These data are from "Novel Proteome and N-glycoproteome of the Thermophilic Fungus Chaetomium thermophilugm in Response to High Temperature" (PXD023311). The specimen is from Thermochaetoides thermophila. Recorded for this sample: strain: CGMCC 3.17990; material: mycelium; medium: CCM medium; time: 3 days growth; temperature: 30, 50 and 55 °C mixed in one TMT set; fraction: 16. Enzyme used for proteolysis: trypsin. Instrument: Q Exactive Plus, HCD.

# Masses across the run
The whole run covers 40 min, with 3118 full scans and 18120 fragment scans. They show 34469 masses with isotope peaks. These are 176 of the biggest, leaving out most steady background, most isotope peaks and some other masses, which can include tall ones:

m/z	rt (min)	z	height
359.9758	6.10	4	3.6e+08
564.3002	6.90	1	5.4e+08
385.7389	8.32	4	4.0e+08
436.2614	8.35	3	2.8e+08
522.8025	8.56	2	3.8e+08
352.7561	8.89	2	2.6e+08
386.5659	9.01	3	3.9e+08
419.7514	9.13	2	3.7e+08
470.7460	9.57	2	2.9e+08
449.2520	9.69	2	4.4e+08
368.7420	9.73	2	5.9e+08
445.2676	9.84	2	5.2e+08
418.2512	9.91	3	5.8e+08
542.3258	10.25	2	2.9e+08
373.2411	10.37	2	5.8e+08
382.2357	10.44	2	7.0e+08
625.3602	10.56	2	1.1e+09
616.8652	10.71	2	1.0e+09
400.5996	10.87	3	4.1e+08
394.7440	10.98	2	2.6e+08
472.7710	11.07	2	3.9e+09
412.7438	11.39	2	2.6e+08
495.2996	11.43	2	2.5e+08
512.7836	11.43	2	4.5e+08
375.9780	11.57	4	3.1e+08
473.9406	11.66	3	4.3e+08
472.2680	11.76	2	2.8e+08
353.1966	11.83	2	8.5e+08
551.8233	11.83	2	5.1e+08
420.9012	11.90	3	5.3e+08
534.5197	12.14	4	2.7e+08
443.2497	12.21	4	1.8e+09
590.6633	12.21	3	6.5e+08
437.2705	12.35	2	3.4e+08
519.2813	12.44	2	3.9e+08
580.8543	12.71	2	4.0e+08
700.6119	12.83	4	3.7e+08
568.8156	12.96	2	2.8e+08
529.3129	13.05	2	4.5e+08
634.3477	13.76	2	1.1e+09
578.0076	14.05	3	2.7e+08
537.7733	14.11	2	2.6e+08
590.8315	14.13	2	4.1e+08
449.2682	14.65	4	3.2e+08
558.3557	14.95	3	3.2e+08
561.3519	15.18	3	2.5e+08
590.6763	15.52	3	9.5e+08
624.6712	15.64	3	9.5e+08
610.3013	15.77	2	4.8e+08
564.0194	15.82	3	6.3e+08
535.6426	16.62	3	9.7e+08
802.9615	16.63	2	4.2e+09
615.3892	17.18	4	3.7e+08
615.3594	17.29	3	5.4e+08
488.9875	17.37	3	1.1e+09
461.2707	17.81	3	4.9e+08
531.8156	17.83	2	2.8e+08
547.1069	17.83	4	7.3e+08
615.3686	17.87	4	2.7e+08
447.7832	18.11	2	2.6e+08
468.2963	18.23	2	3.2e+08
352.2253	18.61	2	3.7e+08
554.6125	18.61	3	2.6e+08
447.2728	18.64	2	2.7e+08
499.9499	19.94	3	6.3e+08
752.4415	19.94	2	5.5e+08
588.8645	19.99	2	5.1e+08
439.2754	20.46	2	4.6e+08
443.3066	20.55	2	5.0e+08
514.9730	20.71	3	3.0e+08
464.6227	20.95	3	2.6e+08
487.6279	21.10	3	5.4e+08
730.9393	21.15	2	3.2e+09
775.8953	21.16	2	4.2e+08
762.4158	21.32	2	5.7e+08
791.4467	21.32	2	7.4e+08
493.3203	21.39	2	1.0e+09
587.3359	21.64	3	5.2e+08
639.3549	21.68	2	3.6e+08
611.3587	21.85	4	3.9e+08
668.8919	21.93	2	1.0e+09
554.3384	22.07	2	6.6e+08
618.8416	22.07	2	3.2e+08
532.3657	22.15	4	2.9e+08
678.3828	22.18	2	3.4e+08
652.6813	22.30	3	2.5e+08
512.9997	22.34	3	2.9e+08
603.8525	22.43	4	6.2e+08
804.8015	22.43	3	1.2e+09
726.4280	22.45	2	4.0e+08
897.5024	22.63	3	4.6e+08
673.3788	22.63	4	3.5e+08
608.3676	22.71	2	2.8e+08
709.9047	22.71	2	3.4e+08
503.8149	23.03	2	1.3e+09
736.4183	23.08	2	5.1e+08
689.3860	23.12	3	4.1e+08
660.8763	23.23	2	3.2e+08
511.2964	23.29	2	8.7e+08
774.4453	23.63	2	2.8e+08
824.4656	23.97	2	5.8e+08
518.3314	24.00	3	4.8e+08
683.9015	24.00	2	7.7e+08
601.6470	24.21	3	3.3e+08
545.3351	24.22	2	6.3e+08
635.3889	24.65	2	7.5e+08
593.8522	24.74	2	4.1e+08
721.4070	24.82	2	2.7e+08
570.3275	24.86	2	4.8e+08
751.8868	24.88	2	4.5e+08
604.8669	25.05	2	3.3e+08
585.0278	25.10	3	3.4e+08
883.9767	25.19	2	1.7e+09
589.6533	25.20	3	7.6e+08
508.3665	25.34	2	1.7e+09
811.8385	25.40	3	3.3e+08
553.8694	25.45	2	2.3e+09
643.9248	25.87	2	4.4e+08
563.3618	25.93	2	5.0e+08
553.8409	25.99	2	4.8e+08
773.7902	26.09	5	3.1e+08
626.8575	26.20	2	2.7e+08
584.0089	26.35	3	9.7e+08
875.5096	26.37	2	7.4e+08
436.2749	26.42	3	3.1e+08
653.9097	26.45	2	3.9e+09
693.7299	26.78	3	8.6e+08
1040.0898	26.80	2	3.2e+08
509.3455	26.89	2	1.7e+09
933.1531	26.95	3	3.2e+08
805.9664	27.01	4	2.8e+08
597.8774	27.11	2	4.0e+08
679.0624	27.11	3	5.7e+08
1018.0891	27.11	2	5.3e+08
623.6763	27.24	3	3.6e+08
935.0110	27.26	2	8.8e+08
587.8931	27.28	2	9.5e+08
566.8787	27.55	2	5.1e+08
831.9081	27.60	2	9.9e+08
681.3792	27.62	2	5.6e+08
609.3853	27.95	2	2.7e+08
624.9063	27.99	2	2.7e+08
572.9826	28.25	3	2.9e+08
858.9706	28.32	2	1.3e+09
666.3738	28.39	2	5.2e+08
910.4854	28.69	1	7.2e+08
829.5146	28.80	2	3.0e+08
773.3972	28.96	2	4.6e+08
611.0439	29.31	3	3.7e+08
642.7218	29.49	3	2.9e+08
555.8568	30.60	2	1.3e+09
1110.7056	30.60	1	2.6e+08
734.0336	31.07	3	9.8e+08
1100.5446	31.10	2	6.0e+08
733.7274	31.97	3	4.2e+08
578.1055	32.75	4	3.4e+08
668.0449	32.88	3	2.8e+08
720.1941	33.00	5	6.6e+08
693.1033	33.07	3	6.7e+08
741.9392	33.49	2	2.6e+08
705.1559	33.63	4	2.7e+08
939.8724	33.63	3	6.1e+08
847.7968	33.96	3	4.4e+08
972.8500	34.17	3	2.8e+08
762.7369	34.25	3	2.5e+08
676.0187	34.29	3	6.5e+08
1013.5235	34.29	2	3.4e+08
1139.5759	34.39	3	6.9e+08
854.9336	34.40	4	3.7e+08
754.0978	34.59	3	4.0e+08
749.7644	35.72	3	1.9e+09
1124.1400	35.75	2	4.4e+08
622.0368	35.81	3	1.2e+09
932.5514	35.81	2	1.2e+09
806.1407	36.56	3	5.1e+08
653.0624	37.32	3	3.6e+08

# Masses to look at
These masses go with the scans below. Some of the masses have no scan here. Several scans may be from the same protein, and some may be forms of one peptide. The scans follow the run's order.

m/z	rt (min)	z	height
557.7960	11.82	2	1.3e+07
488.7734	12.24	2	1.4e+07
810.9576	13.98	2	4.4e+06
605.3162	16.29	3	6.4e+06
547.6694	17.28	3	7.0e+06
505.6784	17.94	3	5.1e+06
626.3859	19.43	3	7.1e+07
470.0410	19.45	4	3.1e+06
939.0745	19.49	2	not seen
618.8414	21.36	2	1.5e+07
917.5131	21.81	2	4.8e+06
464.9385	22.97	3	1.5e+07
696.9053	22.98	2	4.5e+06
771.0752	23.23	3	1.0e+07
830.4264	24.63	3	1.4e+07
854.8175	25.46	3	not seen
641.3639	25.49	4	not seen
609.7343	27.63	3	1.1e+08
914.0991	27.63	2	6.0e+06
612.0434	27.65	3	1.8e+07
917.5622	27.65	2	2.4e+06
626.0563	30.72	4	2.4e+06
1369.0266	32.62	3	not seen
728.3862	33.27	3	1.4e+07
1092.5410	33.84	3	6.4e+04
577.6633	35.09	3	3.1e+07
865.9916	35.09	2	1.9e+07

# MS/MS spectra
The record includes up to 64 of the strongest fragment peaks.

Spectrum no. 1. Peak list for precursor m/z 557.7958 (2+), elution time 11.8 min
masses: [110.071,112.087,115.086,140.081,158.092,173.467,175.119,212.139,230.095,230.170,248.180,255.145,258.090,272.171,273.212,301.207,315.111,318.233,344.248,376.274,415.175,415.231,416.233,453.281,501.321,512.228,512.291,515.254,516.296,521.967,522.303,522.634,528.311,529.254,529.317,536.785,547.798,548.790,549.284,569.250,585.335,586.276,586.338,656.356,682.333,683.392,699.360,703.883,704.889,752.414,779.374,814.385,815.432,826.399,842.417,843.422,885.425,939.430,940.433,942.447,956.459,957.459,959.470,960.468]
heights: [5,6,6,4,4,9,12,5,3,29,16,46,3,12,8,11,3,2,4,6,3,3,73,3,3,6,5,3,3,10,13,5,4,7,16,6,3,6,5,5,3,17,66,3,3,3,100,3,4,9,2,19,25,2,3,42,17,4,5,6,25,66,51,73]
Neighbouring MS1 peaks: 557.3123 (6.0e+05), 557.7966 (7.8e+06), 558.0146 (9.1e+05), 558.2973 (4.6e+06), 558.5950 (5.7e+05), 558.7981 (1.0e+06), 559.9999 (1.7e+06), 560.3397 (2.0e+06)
Explained peaks:
112.087  R-NH3 immonium
158.092  y1-NH3
175.119  y1
230.095  internal PC(cam)-CO
230.170  tag ion
255.145  y2-NH3
258.090  internal PC(cam)
272.171  y2
273.212  a1
301.207  b1
315.111  internal GPC(cam)
415.175  y3-NH3
416.233  b2
501.321  a3
512.228  y4-NH3
529.254  y4
529.317  b3
548.790  parent-H2O++
549.284  parent-NH3++
569.250  y5-NH3
586.276  y5
586.338  b4
682.333  y6-NH3
683.392  b5
699.360  y6
814.385  y7
815.432  a6
843.422  b6
Putative peptide: (tmt)-ADLGPC(cam)PR
Certainty: 99%
From: Uncharacterized protein (CTHT_0064370, G0SEN4, Chaetomium thermophilum)

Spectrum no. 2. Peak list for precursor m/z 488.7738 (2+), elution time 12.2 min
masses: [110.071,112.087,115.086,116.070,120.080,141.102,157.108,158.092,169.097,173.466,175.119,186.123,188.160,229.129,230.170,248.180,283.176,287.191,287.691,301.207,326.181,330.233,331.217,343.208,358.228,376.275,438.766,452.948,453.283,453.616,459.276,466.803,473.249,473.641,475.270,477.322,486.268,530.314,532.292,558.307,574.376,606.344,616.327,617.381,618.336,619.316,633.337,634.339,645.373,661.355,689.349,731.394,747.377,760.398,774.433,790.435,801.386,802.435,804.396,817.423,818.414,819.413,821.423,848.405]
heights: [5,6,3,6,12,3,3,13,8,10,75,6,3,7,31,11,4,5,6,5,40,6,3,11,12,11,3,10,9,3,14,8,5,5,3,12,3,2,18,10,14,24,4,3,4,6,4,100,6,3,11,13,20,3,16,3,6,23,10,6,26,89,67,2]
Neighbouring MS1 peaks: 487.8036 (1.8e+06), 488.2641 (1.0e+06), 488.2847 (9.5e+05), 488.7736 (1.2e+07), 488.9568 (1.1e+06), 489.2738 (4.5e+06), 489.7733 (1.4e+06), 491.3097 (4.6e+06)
Explained peaks:
112.087  R-NH3 immonium
120.080  F immonium
157.108  y1-H2O
158.092  y1-NH3
175.119  y1
229.129  y2-NH3
230.170  tag ion
287.191  b1
326.181  y3-NH3
330.233  a2
343.208  y3
358.228  b2
459.276  a3
473.249  y4-NH3
606.344  a4
616.327  b4-H2O
619.316  y5
634.339  b4
731.394  b5
774.433  a6
802.435  b6
Putative peptide: (tmt)-GAEFPAR
Certainty: 30%
Competing matches: something else 70%
From: Acetyl-CoA carboxylase-like protein (CTHT_0021690, G0S3L5, Chaetomium thermophilum), if the peptide is right

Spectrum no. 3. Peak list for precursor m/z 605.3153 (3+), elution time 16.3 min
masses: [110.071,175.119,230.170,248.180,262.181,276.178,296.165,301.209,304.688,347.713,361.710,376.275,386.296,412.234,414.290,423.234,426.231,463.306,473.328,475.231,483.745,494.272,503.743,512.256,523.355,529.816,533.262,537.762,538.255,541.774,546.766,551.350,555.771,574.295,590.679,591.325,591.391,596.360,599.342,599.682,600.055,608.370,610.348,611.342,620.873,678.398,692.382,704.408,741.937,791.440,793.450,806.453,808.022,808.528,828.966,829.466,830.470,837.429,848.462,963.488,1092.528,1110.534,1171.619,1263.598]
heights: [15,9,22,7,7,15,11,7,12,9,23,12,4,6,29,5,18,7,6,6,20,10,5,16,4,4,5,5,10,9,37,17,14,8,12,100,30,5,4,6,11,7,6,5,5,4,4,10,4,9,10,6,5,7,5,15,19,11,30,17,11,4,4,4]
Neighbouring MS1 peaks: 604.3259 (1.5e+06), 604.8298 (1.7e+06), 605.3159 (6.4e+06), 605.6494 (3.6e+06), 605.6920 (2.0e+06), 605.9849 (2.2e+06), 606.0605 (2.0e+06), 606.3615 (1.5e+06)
Explained peaks:
110.071  H immonium
175.119  y1
230.170  tag ion
276.178  b3++
296.165  y5++
301.209  b1
304.688  b4++
361.710  b5++
386.296  a2
414.290  b2
423.234  y3
426.231  b6++
475.231  b7-NH3++
483.745  b7++
494.272  y4
503.743  b8-NH3++
512.256  b8++
523.355  a3
537.762  y10-H2O++
538.255  y10-NH3++
546.766  y10++
551.350  b3
555.771  b9++
574.295  y5-NH3
591.325  y5
608.370  b4
704.408  y6
791.440  y7
848.462  y8
963.488  y9
1092.528  y10
1110.534  b9
1263.598  y12
Putative peptide: (tmt)-ALHGNEDGSIPATFR
Certainty: 99%
From: Methyltransferase type 11 domain-containing protein (CTHT_0005530, G0RY59, Chaetomium thermophilum)

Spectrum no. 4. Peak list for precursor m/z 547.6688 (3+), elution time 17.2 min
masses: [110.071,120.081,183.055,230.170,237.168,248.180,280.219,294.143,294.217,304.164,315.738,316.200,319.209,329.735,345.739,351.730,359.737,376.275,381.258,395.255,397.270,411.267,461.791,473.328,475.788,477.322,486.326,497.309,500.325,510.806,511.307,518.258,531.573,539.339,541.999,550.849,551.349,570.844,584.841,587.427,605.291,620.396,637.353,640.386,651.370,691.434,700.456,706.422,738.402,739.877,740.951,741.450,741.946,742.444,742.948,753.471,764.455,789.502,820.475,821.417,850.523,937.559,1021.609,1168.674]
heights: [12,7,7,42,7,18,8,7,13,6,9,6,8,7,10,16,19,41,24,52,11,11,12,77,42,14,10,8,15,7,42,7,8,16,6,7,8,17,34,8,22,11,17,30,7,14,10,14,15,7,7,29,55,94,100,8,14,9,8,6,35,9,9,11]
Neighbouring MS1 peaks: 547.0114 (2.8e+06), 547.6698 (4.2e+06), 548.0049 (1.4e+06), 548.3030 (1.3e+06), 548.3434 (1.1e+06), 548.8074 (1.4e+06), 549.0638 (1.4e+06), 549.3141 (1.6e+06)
Explained peaks:
120.081  F immonium
230.170  tag ion
237.168  y2++
294.217  b1++
329.735  b2++
376.275  y1
411.267  b3++
473.328  y2
475.788  b4++
511.307  b5++
541.999  parent-NH3+++
584.841  b6++
587.427  b1
620.396  y3
691.434  y4
820.475  y5
1021.609  b5
1168.674  b6
Putative peptide: (tmt)-K(tmt)AYEAFPK(tmt)
Certainty: 99%
From: Uncharacterized protein (CTHT_0064370, G0SEN4, Chaetomium thermophilum)
Likely also present: (tmt)-K(tmt)MAPITYK(tmt) (3+), giving y2 539.339, y3 640.386, y4 753.471, b3 789.502, y5 850.523

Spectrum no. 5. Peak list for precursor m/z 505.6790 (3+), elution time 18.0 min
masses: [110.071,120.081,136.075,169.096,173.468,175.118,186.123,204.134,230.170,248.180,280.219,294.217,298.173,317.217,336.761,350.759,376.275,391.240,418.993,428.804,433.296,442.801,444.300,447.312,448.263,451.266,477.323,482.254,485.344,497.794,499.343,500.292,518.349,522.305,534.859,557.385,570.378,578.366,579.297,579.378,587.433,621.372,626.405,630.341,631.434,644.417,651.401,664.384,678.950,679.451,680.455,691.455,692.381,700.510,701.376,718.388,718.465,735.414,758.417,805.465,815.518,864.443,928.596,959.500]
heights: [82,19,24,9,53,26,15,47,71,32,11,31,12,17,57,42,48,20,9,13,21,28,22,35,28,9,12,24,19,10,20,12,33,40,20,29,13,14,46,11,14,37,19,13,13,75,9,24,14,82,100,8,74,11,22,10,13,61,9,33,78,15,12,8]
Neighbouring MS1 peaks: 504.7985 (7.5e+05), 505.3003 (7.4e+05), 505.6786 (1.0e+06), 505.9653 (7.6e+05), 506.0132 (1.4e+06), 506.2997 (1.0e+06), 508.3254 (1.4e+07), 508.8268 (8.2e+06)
Explained peaks:
230.170  tag ion
294.217  b1++
298.173  internal IPS
350.759  b2++
376.275  y1
442.801  b4++
447.312  y2
499.343  b5++
518.349  y3
534.859  b6++
570.378  b7++
587.433  b1
631.434  y4
700.510  b2
718.465  y5
815.518  y6
928.596  y7
Putative peptide: (tmt)-K(tmt)IPSLAAK(tmt)
Certainty: 99%
From: Acetyl-CoA carboxylase-like protein (CTHT_0021690, G0S3L5, Chaetomium thermophilum)
Likely also present: (tmt)-TILSHNVAIYR (3+), giving y1 175.118, b2 444.300, y3 451.266, y4 522.305, b3 557.385, y5 621.372, b4 644.417, y6 735.414, y8 959.500

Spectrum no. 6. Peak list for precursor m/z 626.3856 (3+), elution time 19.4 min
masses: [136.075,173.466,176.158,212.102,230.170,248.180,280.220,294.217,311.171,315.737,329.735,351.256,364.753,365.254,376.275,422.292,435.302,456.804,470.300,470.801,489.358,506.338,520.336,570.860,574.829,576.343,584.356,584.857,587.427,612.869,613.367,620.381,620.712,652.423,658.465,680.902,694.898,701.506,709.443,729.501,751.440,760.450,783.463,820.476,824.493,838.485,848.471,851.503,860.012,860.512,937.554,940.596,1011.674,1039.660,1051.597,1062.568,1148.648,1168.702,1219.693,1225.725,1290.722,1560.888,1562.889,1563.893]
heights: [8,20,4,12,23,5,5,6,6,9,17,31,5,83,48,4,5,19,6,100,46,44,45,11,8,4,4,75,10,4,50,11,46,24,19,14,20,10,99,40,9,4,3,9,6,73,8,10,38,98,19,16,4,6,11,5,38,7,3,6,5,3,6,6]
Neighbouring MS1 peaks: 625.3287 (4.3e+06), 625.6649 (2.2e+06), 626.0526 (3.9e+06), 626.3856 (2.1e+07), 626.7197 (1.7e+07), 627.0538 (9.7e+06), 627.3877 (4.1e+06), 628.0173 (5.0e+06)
Explained peaks:
136.075  Y immonium
212.102  internal PN
230.170  tag ion
294.217  b1++
311.171  internal PNV
329.735  b2++
365.254  b3++
376.275  y1
470.801  b5++
489.358  y2
520.336  b6++
574.829  y8++
576.343  b7-NH3++
584.857  b7++
587.427  b1
613.367  b8++
620.381  parent-H2O+++
620.712  parent-NH3+++
652.423  y3
658.465  b2
694.898  b9++
701.506  a3
709.443  y4
729.501  b3
751.440  b10++
820.476  y5-H2O
838.485  y5
937.554  y6
940.596  b5
1011.674  a6
1039.660  b6
1051.597  y7
1148.648  y8
1168.702  b7
1219.693  y9
1225.725  b8
1290.722  y10
Putative peptide: (tmt)-K(tmt)AAPNVEGYLK(tmt)
Certainty: 99%
From: Glutathione S-transferase-like protein (CTHT_0020140, G0S391, Chaetomium thermophilum)

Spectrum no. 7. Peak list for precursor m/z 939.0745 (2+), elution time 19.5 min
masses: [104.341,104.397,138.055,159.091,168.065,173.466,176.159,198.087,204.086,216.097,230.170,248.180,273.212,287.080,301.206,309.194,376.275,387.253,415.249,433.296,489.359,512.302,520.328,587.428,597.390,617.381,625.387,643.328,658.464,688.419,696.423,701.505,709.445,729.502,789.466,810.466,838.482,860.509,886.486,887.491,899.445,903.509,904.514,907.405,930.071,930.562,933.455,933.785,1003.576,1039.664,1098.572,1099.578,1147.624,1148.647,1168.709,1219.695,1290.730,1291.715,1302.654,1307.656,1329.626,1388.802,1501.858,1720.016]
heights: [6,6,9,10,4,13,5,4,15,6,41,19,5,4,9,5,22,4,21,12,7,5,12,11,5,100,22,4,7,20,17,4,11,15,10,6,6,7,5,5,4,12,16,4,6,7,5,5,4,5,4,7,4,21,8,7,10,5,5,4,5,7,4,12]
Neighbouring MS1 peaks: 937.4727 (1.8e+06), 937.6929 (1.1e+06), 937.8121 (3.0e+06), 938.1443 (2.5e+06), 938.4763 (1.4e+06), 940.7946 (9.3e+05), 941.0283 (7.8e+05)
The same neutral mass as scan 6, at another charge and at about the same time. The peaks in common include that scan's b7, y1, y2, y4, y5, y8, y9 and y10.
Explained peaks:
230.170  tag ion
376.275  y1
489.359  y2
520.328  b6++
587.428  b1
658.464  b2
701.505  a3
709.445  y4
729.502  b3
838.482  y5
930.071  parent-H2O++
930.562  parent-NH3++
1039.664  b6
1148.647  y8
1168.709  b7
1219.695  y9
1290.730  y10
1388.802  b9
1501.858  b10
Putative peptide: (tmt)-K(tmt)AAPNVEGYLK(tmt)
Certainty: 99%
From: Glutathione S-transferase-like protein (CTHT_0020140, G0S391, Chaetomium thermophilum)

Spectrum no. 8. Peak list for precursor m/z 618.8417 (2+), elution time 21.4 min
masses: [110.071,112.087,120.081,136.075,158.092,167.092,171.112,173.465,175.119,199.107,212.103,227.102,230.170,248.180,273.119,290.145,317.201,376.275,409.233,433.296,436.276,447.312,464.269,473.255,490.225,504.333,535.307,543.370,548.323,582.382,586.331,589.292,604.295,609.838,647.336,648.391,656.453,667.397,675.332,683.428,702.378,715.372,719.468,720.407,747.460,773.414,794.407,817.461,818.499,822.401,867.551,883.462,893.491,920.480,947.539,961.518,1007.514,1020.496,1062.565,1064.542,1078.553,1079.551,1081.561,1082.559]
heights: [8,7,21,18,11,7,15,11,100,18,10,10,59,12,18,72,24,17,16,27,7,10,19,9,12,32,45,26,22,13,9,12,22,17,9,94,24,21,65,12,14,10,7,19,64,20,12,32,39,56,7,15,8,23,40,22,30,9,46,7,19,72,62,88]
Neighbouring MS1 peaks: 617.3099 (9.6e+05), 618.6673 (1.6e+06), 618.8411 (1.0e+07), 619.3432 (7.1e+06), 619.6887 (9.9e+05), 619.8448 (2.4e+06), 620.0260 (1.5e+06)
Explained peaks:
112.087  R-NH3 immonium
120.081  F immonium
158.092  y1-NH3
171.112  internal VA
175.119  y1
230.170  tag ion
273.119  y2-NH3
290.145  y2
317.201  b1
436.276  a2
464.269  b2
490.225  y4
535.307  b3
589.292  y5
609.838  parent-H2O++
648.391  b4
702.378  y6
719.468  a5
747.460  b5
773.414  y7
818.499  b6
920.480  y8
947.539  b7
1062.565  b8
Putative peptide: (tmt)-SFALVAEDR
Certainty: 99%
From: Ribosomal RNA-processing protein 43 (CTHT_0014300, G0S1P1, Chaetomium thermophilum)

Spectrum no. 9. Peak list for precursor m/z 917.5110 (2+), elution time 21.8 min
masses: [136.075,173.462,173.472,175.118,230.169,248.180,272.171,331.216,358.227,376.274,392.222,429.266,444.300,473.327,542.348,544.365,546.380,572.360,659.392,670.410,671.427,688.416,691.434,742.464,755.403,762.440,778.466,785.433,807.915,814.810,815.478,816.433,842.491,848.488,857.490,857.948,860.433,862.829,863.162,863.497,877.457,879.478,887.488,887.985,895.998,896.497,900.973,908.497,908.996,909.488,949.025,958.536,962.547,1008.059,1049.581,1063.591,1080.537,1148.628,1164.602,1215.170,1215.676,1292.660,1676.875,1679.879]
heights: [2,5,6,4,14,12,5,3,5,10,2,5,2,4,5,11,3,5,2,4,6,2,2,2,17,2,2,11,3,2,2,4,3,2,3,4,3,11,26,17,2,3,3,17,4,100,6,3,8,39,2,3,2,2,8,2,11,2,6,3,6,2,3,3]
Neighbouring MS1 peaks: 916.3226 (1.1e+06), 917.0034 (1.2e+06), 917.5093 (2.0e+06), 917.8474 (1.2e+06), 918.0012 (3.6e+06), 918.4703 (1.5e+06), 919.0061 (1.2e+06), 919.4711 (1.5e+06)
Explained peaks:
230.169  tag ion
358.227  b1
376.274  y1
429.266  b2
542.348  b3
546.380  y3
670.410  b4
785.433  b5
908.497  parent-H2O++
908.996  parent-NH3++
962.547  y6
1049.581  y7
1164.602  y8
1292.660  y9
Putative peptide: (tmt)-QAIQN(deam)SWTEAVK(tmt)
Certainty: 99%
From: Acetyl-CoA carboxylase-like protein (CTHT_0021690, G0S3L5, Chaetomium thermophilum)

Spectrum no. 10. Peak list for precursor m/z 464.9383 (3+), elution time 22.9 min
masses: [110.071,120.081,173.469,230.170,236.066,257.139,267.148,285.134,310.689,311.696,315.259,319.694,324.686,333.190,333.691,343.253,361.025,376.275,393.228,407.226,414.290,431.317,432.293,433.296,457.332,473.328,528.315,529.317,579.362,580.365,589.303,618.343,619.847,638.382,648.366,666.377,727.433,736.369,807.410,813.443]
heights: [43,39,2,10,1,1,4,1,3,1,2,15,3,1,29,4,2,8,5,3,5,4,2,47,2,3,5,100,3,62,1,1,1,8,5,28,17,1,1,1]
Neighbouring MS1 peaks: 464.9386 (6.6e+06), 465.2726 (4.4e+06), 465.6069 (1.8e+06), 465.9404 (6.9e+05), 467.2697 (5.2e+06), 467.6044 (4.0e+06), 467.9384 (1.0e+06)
Explained peaks:
110.071  H immonium
120.081  F immonium
230.170  tag ion
257.139  internal HF-CO
285.134  internal HF
315.259  a1
324.686  b4-H2O++
333.691  b4++
343.253  b1
376.275  y1
407.226  b5++
414.290  b2
433.296  y2
529.317  b3
580.365  y3
638.382  a4
648.366  b4-H2O
666.377  b4
727.433  y4
813.443  b5
Putative peptide: (tmt)-LADHFFGK(tmt)
Certainty: 99%
From: Uncharacterized protein (CTHT_0064370, G0SEN4, Chaetomium thermophilum)

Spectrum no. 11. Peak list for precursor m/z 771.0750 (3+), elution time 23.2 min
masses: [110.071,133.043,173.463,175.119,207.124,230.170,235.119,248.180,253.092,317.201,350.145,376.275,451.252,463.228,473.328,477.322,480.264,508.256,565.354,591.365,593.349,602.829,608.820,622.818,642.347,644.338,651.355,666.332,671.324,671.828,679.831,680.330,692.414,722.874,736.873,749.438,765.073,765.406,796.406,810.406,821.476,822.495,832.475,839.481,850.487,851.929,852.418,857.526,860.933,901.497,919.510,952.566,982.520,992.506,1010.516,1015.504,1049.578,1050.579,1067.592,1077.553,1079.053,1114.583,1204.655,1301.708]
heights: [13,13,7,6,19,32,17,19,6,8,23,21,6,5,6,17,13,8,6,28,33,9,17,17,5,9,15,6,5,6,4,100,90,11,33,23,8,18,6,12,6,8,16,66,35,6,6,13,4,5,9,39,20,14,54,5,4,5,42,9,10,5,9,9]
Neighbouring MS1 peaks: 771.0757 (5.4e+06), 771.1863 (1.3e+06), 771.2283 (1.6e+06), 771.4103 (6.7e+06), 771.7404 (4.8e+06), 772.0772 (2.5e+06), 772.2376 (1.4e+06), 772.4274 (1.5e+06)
Explained peaks:
110.071  H immonium
133.043  C(cam) immonium
207.124  internal PH-CO
230.170  tag ion
235.119  internal PH
253.092  internal HD
317.201  b1
350.145  internal PHD
376.275  y1
463.228  internal PHDL
477.322  y2
480.264  b2
565.354  a3
591.365  y3
593.349  b3
602.829  y8++
622.818  b9++
642.347  y9-H2O++
651.355  y9++
671.324  b10-H2O++
671.828  b10-H2O++ 13C
680.330  b10++
692.414  b4
736.873  b11++
749.438  b5
765.073  parent-H2O+++
765.406  parent-NH3+++
810.406  b12++
821.476  y5-H2O
822.495  a6
832.475  b6-H2O
839.481  y5
850.487  b6
851.929  b13-H2O++
860.933  b13++
952.566  y6
982.520  a7
992.506  b7-H2O
1010.516  b7
1049.578  y7-H2O
1067.592  y7
1204.655  y8
1301.708  y9
Putative peptide: (tmt)-SYIVGTC(cam)PHDLFTNTK(tmt)
Certainty: 99%
From: Uncharacterized protein (CTHT_0064370, G0SEN4, Chaetomium thermophilum)

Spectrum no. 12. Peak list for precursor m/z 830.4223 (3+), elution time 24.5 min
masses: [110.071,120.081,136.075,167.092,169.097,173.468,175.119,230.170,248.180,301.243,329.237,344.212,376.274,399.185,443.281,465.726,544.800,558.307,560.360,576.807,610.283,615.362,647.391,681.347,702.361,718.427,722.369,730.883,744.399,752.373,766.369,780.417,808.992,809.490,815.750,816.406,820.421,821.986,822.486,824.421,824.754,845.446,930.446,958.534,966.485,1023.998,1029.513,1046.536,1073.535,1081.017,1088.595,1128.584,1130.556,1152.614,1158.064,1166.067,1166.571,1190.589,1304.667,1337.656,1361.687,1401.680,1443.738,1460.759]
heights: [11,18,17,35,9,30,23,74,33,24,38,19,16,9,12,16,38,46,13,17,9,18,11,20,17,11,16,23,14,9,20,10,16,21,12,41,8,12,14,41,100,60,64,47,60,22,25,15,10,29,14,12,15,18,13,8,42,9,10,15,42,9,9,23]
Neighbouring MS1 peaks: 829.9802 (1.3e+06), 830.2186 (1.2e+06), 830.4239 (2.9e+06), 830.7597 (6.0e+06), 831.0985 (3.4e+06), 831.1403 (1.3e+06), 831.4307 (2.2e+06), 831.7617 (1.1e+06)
Explained peaks:
110.071  H immonium
120.081  F immonium
169.097  internal PA
175.119  y1
230.170  tag ion
301.243  a1
329.237  b1
576.807  y10++
615.362  y6
722.369  y13++
744.399  y7
766.369  b12++
824.421  parent-H2O+++
824.754  parent-NH3+++
845.446  y8
958.534  y9
1046.536  b8
1081.017  y20++
1152.614  y10
1158.064  b20++
1190.589  b10
1337.656  b11
1443.738  y13
Putative peptide: (tmt)-VPAFESADGSFH(cam)LTEGQAIAR
Certainty: 90%
From: Glutathione S-transferase-like protein (CTHT_0020140, G0S391, Chaetomium thermophilum)

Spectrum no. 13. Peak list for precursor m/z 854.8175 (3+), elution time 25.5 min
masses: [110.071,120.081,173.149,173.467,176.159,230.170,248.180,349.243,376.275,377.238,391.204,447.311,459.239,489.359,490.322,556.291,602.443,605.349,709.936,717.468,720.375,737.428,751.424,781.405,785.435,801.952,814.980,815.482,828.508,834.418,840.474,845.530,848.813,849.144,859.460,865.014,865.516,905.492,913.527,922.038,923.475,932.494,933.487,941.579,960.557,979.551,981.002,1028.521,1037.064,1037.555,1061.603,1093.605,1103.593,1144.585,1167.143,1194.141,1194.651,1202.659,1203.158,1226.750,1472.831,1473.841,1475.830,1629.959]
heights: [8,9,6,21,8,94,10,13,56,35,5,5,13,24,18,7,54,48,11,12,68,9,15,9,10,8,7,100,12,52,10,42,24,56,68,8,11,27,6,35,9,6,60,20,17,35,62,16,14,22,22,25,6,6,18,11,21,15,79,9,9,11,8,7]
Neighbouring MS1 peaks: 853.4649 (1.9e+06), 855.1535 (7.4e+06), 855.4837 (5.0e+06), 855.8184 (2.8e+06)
Explained peaks:
120.081  F immonium
230.170  tag ion
349.243  a1
376.275  y1
377.238  b1
489.359  y2
490.322  b2
602.443  y3
605.349  b3
709.936  y8++
717.468  y4
720.375  b4
751.424  b9++
785.435  internal PNK(tmt)TD
801.952  b10++
815.482  y10++
828.508  y5-NH3
834.418  b5
845.530  y5
848.813  parent-H2O+++
849.144  parent-NH3+++
859.460  b11++
865.014  y11++
865.516  y11++ 13C
905.492  a6
913.527  y12-NH3++
922.038  y12++
933.487  b6
960.557  y6
979.551  y13++
981.002  b13++
1037.064  y14++
1061.603  y7
1093.605  y15++
1144.585  b8
1629.959  y10
Putative peptide: (tmt)-FLDDNVPNK(tmt)TDQDLLK(tmt)
Certainty: 99%
From: Acetyl-CoA carboxylase-like protein (CTHT_0021690, G0S3L5, Chaetomium thermophilum)

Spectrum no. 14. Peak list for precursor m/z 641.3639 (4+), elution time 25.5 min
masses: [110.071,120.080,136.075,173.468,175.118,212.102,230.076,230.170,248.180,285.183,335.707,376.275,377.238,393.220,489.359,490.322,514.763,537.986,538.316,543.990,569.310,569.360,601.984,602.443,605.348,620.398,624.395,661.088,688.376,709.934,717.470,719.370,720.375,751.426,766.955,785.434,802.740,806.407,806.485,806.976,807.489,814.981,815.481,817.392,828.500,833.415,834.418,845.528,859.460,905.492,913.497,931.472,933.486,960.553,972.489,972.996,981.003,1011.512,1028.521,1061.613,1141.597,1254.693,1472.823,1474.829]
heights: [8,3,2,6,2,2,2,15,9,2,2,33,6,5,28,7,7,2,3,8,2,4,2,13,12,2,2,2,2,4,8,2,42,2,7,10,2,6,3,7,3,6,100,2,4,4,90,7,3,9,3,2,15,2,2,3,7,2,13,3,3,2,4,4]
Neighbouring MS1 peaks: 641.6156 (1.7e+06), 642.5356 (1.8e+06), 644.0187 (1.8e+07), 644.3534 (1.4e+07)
The same neutral mass as scan 13, in a different charge state and at about the same time. Recurring here: that scan's y1, y2, y3, y4, y5, y6, y8++ and y10++.
Explained peaks:
120.080  F immonium
212.102  internal PN
230.076  internal DN
230.170  tag ion
376.275  y1
377.238  b1
489.359  y2
490.322  b2
543.990  y10+++
569.360  internal PNK(tmt)
602.443  y3
605.348  b3
709.934  y8++
717.470  y4
720.375  b4
751.426  b9++
766.955  y9++
785.434  internal PNK(tmt)TD
806.976  y10-NH3++
815.481  y10++
817.392  b5-NH3
828.500  y5-NH3
834.418  b5
845.528  y5
859.460  b11++
905.492  a6
913.497  internal PNK(tmt)TDQ
933.486  b6
960.553  y6
972.489  b13-NH3++
972.996  b13-NH3++ 13C
981.003  b13++
Putative peptide: (tmt)-FLDDNVPNK(tmt)TDQDLLK(tmt)
Certainty: 99%
From: Acetyl-CoA carboxylase-like protein (CTHT_0021690, G0S3L5, Chaetomium thermophilum)

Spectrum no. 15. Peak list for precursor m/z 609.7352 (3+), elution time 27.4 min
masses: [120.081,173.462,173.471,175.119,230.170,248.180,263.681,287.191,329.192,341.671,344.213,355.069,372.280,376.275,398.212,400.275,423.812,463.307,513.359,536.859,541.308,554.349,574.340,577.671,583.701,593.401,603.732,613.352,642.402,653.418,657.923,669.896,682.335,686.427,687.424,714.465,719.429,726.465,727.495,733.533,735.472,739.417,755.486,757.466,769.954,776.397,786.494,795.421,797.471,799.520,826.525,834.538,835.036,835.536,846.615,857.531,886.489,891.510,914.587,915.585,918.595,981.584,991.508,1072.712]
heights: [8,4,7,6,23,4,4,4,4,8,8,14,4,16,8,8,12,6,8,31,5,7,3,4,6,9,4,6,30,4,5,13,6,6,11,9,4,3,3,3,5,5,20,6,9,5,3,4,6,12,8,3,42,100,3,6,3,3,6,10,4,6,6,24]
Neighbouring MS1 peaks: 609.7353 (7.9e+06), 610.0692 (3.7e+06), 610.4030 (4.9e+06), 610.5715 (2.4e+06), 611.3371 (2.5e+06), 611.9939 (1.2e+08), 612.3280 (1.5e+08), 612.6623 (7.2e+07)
Explained peaks:
230.170  tag ion
287.191  b1
372.280  a2
376.275  y1
400.275  b2
423.812  y3++
513.359  b3
536.859  y5++
593.401  y6++
603.732  parent-H2O+++
642.402  b4
657.923  y7++
714.465  y8++
726.465  b9++
727.495  a5
733.533  y2
755.486  b5
846.615  y3
981.584  b7
1072.712  y5
Putative peptide: (tmt)-GLLEIPELK(tmt)K(tmt)
Certainty: 99%
From: Glutathione S-transferase-like protein (CTHT_0020140, G0S391, Chaetomium thermophilum)

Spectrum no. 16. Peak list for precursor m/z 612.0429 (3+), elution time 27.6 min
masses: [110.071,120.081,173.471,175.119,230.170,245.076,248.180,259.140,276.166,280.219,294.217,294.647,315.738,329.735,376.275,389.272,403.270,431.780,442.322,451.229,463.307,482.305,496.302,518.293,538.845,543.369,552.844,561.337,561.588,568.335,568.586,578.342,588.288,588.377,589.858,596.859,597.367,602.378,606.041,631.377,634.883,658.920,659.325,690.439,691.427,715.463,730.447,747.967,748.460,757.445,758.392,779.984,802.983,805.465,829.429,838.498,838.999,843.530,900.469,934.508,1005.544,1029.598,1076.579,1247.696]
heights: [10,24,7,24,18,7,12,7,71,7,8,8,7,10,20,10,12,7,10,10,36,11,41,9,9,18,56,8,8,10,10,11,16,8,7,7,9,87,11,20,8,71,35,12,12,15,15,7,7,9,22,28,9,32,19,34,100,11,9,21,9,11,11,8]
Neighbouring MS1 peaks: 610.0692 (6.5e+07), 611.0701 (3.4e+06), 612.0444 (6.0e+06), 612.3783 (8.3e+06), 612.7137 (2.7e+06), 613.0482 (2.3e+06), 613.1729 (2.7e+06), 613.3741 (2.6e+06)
Explained peaks:
120.081  F immonium
175.119  y1
230.170  tag ion
259.140  y2-NH3
276.166  y2
294.217  b1++
329.735  b2++
403.270  b3++
431.780  b4++
496.302  b5++
518.293  y4
552.844  b6++
602.378  b7++
606.041  parent-H2O+++
631.377  y5
658.920  b8++
715.463  b9++
730.447  y6
779.984  b10++
843.530  y7
1029.598  y9
1247.696  y11
Putative peptide: (tmt)-K(tmt)AFGELVLIETR
Certainty: 99%
From: Glutathione S-transferase-like protein (CTHT_0020140, G0S391, Chaetomium thermophilum)
Likely also present: (tmt)-LVTFDEAAVAHFER (3+), giving b2 442.322, y3 451.229, b3 543.369, y4 588.288, y5 659.325, b4 690.439, y6 758.392, b5 805.465, y7 829.429, y8 900.469, b6 934.508, b7 1005.544, b8 1076.579

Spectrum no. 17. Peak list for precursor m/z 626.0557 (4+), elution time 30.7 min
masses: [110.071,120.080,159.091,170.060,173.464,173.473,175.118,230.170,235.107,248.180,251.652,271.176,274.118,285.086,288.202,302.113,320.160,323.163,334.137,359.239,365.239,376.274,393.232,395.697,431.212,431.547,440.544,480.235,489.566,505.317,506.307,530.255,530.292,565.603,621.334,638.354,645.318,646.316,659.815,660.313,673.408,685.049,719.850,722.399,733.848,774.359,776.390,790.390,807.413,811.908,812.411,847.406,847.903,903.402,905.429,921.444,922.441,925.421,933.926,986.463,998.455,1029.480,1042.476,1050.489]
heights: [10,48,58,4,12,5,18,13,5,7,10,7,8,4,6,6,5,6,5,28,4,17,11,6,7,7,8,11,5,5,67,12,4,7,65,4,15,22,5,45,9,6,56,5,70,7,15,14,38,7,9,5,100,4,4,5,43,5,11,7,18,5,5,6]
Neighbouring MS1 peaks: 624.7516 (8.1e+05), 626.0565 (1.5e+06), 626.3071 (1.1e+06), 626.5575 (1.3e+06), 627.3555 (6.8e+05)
Explained peaks:
110.071  H immonium
120.080  F immonium
159.091  W immonium
175.118  y1
230.170  tag ion
271.176  y2-NH3
274.118  internal DW-CO
288.202  y2
302.113  internal DW
323.163  b3++
334.137  internal DFA
359.239  y3
365.239  a1
393.232  b1
395.697  y6-NH3++
440.544  b8+++
489.566  b9+++
506.307  y4
530.255  b6++
530.292  b2
565.603  b11+++
621.334  y5
645.318  b3
660.313  b8++
733.848  b9++
774.359  b4
790.390  b10++
807.413  y6
847.903  b11++
903.402  b5
922.441  y7
986.463  y15++
998.455  b13++
1042.476  b6-NH3
Putative peptide: (tmt)-YHDEERPYFIDWDFALR
Certainty: 99%
From: Acetyl-CoA carboxylase-like protein (CTHT_0021690, G0S3L5, Chaetomium thermophilum)

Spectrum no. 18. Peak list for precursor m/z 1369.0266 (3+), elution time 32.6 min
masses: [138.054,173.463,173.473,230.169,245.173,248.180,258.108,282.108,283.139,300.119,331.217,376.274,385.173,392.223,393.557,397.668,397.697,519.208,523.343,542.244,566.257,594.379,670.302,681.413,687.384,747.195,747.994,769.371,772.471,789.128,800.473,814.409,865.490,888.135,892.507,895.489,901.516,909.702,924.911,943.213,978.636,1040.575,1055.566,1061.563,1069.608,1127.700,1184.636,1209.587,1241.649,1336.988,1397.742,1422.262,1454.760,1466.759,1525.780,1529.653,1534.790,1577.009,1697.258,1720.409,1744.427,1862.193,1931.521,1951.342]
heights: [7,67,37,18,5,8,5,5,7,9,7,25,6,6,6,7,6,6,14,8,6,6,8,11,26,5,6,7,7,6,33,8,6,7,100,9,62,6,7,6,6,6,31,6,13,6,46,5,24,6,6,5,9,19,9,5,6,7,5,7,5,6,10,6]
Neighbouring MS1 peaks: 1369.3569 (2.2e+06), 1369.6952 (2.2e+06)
Explained peaks:
230.169  tag ion
258.108  internal EQ
282.108  internal PDS-H2O
283.139  internal PAN
300.119  internal PDS
331.217  b1
376.274  y1
385.173  internal TPAD
523.343  y2
542.244  internal PDSIE
566.257  internal PADPAN
594.379  y3
670.302  internal PDSIEQ
681.413  y4
687.384  b4
772.471  a5
800.473  b5
892.507  y6
901.516  b6
1055.566  y7
1069.608  b8
1184.636  b9
1241.649  y8
1397.742  y10
1454.760  y11
1466.759  b12
Putative peptide: (tmt)-TIENITPADPANPDSIEQVTNEAGGVWYPNSAFK(tmt) picked at isotope +1
Certainty: 95%
From: Acetyl-CoA carboxylase-like protein (CTHT_0021690, G0S3L5, Chaetomium thermophilum)

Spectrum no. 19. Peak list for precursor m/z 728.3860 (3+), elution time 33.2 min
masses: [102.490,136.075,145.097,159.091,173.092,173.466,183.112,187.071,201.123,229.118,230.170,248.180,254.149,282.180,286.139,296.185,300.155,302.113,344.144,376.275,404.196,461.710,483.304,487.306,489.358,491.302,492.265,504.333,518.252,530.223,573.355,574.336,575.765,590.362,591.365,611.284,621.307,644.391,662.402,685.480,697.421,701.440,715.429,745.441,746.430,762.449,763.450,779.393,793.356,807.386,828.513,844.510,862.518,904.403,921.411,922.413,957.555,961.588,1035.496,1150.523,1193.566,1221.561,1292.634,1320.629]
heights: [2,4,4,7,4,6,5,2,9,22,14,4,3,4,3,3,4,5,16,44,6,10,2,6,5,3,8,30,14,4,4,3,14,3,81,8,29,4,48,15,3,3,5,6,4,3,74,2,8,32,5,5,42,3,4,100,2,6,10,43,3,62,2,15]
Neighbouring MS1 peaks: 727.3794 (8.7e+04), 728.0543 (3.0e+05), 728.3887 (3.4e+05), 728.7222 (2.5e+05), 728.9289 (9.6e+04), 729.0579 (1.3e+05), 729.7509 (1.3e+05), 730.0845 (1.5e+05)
Explained peaks: -
Putative peptide: no peptide assigned

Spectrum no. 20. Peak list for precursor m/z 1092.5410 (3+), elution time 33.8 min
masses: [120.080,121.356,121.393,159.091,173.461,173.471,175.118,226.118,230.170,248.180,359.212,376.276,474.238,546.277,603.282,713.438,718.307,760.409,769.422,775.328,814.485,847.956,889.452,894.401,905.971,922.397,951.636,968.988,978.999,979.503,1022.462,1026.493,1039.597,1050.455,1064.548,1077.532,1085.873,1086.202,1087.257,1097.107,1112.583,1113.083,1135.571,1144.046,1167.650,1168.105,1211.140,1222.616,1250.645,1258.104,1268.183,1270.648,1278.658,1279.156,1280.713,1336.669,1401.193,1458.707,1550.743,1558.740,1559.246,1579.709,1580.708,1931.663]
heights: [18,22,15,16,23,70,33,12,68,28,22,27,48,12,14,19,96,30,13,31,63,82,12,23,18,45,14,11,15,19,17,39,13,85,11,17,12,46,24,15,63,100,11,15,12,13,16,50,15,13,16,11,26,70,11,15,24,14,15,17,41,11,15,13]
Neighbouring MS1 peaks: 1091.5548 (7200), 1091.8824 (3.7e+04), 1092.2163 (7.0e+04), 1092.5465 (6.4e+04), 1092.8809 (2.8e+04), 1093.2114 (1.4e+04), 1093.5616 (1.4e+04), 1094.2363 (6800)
Explained peaks:
120.080  F immonium
159.091  W immonium
175.118  y1
226.118  internal QP
230.170  tag ion
359.212  b1
474.238  b2
546.277  y5
603.282  b3
718.307  b4
760.409  y7
775.328  b5
847.956  y13++
889.452  y8
894.401  a6
922.397  b6
968.988  b13++
978.999  y15++
979.503  y15++ 13C
1022.462  a7
1026.493  b14++
1050.455  b7
1085.873  parent-H2O+++
1086.202  parent-NH3+++
1112.583  y18++
1113.083  y18++ 13C
1168.105  y19-NH3++
1222.616  y11
1278.658  y21++
1279.156  y21++ 13C
1579.709  b12
1580.708  b12 13C
Putative peptide: (tmt)-EDEDGFQPGLFDK(tmt)DSFVETLGGWAR picked at isotope +2
Certainty: 99%
From: Acetyl-CoA carboxylase-like protein (CTHT_0021690, G0S3L5, Chaetomium thermophilum)

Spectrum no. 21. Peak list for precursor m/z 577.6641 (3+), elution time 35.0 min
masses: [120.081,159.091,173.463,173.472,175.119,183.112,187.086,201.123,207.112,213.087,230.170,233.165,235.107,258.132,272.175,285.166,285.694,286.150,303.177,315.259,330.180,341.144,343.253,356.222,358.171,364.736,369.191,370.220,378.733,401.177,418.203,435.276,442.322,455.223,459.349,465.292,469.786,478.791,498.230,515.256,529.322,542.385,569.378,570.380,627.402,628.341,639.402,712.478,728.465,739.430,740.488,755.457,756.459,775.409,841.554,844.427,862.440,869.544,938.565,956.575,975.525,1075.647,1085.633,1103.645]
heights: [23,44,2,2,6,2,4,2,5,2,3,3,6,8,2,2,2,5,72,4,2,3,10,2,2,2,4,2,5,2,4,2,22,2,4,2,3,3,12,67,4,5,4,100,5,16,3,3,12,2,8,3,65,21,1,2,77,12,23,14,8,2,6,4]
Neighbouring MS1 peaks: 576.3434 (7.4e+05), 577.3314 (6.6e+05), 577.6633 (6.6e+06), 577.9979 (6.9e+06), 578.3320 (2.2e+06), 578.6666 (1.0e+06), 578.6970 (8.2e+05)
Explained peaks:
120.081  F immonium
159.091  W immonium
175.119  y1
183.112  internal LS-H2O
201.123  internal LS
207.112  internal SF-CO
213.087  internal PD
230.170  tag ion
235.107  internal SF
258.132  y4++
285.166  y2-H2O
286.150  y2-NH3
303.177  y2
315.259  a1
341.144  internal PDQ
343.253  b1
401.177  y3-NH3
418.203  y3
442.322  b2
498.230  y4-NH3
515.256  y4
542.385  a3
570.380  b3
628.341  y5
728.465  a4
739.430  b4-NH3
756.459  b4
775.409  y6
841.554  a5
844.427  y7-H2O
862.440  y7
869.544  b5
938.565  b6-H2O
956.575  b6
975.525  y8
1075.647  a7
1085.633  b7-H2O
1103.645  b7
Putative peptide: (tmt)-IVQWLSFIPDQR
Certainty: 99%
From: Acetyl-CoA carboxylase-like protein (CTHT_0021690, G0S3L5, Chaetomium thermophilum)

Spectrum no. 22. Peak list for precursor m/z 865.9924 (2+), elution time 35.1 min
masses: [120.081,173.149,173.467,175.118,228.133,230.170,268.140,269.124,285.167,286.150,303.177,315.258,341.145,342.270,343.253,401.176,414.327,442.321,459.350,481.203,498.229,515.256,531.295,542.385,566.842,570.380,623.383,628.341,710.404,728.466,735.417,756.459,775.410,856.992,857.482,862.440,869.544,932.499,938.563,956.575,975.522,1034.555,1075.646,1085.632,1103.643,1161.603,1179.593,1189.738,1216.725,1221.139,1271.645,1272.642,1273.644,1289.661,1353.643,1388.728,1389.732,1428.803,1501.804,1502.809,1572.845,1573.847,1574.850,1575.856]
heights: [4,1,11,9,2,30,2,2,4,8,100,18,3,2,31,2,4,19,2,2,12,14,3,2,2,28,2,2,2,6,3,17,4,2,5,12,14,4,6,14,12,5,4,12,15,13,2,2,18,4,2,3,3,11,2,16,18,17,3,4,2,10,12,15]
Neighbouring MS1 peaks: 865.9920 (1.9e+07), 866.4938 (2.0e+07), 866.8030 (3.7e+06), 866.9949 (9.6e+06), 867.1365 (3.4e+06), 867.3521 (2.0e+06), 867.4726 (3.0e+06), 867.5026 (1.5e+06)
Same neutral mass as scan 21, in a different charge state and at about the same time. The peaks in common include scan 21's b7, y1, y2, y4, y5, y6, y7 and y8.
Explained peaks:
120.081  F immonium
175.118  y1
228.133  internal VQ
230.170  tag ion
285.167  y2-H2O
286.150  y2-NH3
303.177  y2
315.258  a1
341.145  internal PDQ
343.253  b1
401.176  y3-NH3
414.327  a2
442.321  b2
498.229  y4-NH3
515.256  y4
542.385  a3
570.380  b3
628.341  y5
728.466  a4
756.459  b4
775.410  y6
856.992  parent-H2O++
857.482  parent-NH3++
862.440  y7
869.544  b5
938.563  b6-H2O
956.575  b6
975.522  y8
1075.646  a7
1085.632  b7-H2O
1103.643  b7
1161.603  y9
1216.725  b8
1271.645  y10-H2O
1272.642  y10-NH3
1273.644  y10-NH3 13C
1289.661  y10
1388.728  y11
1389.732  y11 13C
1428.803  b10
Putative peptide: (tmt)-IVQWLSFIPDQR
Certainty: 99%
From: Acetyl-CoA carboxylase-like protein (CTHT_0021690, G0S3L5, Chaetomium thermophilum)

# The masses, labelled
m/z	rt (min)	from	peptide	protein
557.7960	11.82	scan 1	(tmt)-ADLGPC(cam)PR	Uncharacterized protein (G0SEN4)
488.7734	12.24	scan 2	(tmt)-GAEFPAR (only a guess)	Acetyl-CoA carboxylase-like protein (G0S3L5), if the peptide is right
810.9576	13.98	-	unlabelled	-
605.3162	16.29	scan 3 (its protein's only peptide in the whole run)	(tmt)-ALHGNEDGSIPATFR	Methyltransferase type 11 domain-containing protein (G0RY59) (rests on one peptide)
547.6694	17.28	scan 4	(tmt)-K(tmt)AYEAFPK(tmt)	Uncharacterized protein (G0SEN4)
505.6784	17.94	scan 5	(tmt)-K(tmt)IPSLAAK(tmt)	Acetyl-CoA carboxylase-like protein (G0S3L5)
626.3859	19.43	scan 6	(tmt)-K(tmt)AAPNVEGYLK(tmt)	Glutathione S-transferase-like protein (G0S391)
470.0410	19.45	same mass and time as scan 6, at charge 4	(tmt)-K(tmt)AAPNVEGYLK(tmt)	Glutathione S-transferase-like protein (G0S391)
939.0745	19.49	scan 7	(tmt)-K(tmt)AAPNVEGYLK(tmt)	Glutathione S-transferase-like protein (G0S391)
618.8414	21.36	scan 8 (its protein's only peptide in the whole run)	(tmt)-SFALVAEDR	Ribosomal RNA-processing protein 43 (G0S1P1) (rests on one peptide)
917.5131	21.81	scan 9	(tmt)-QAIQN(deam)SWTEAVK(tmt)	Acetyl-CoA carboxylase-like protein (G0S3L5)
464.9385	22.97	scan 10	(tmt)-LADHFFGK(tmt)	Uncharacterized protein (G0SEN4)
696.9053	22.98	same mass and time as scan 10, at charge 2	(tmt)-LADHFFGK(tmt)	Uncharacterized protein (G0SEN4)
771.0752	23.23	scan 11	(tmt)-SYIVGTC(cam)PHDLFTNTK(tmt)	Uncharacterized protein (G0SEN4)
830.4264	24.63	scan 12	(tmt)-VPAFESADGSFH(cam)LTEGQAIAR	Glutathione S-transferase-like protein (G0S391)
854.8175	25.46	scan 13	(tmt)-FLDDNVPNK(tmt)TDQDLLK(tmt)	Acetyl-CoA carboxylase-like protein (G0S3L5)
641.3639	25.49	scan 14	(tmt)-FLDDNVPNK(tmt)TDQDLLK(tmt)	Acetyl-CoA carboxylase-like protein (G0S3L5)
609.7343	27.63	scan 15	(tmt)-GLLEIPELK(tmt)K(tmt)	Glutathione S-transferase-like protein (G0S391)
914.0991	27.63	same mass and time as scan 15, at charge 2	(tmt)-GLLEIPELK(tmt)K(tmt)	Glutathione S-transferase-like protein (G0S391)
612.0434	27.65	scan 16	(tmt)-K(tmt)AFGELVLIETR	Glutathione S-transferase-like protein (G0S391)
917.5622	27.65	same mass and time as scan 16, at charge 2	(tmt)-K(tmt)AFGELVLIETR	Glutathione S-transferase-like protein (G0S391)
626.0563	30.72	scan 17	(tmt)-YHDEERPYFIDWDFALR	Acetyl-CoA carboxylase-like protein (G0S3L5)
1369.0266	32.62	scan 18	(tmt)-TIENITPADPANPDSIEQVTNEAGGVWYPNSAFK(tmt) picked at isotope +1	Acetyl-CoA carboxylase-like protein (G0S3L5)
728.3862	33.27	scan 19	unlabelled	-
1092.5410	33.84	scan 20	(tmt)-EDEDGFQPGLFDK(tmt)DSFVETLGGWAR picked at isotope +2	Acetyl-CoA carboxylase-like protein (G0S3L5)
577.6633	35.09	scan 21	(tmt)-IVQWLSFIPDQR	Acetyl-CoA carboxylase-like protein (G0S3L5)
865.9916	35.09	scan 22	(tmt)-IVQWLSFIPDQR	Acetyl-CoA carboxylase-like protein (G0S3L5)

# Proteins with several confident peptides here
- Scans 1, 4, 10 and 11: 4 peptides of Uncharacterized protein (CTHT_0064370, G0SEN4, Chaetomium thermophilum). These scans cover residues 34-57, 204-211 and 221-228 of its 276 residues.
- Scans 5, 9, 13, 14, 17, 18, 20, 21 and 22: 7 peptides of Acetyl-CoA carboxylase-like protein (CTHT_0021690, G0S3L5, Chaetomium thermophilum). These scans cover residues 886-901, 1120-1136, 1555-1574, 1843-1854, 1892-1916 and 1939-1972 of its 2297 residues. Scan 2 may belong here too.
- Scans 6, 7, 12, 15 and 16: 4 peptides of Glutathione S-transferase-like protein (CTHT_0020140, G0S391, Chaetomium thermophilum). These scans cover residues 56-76 and 188-219 of its 222 residues.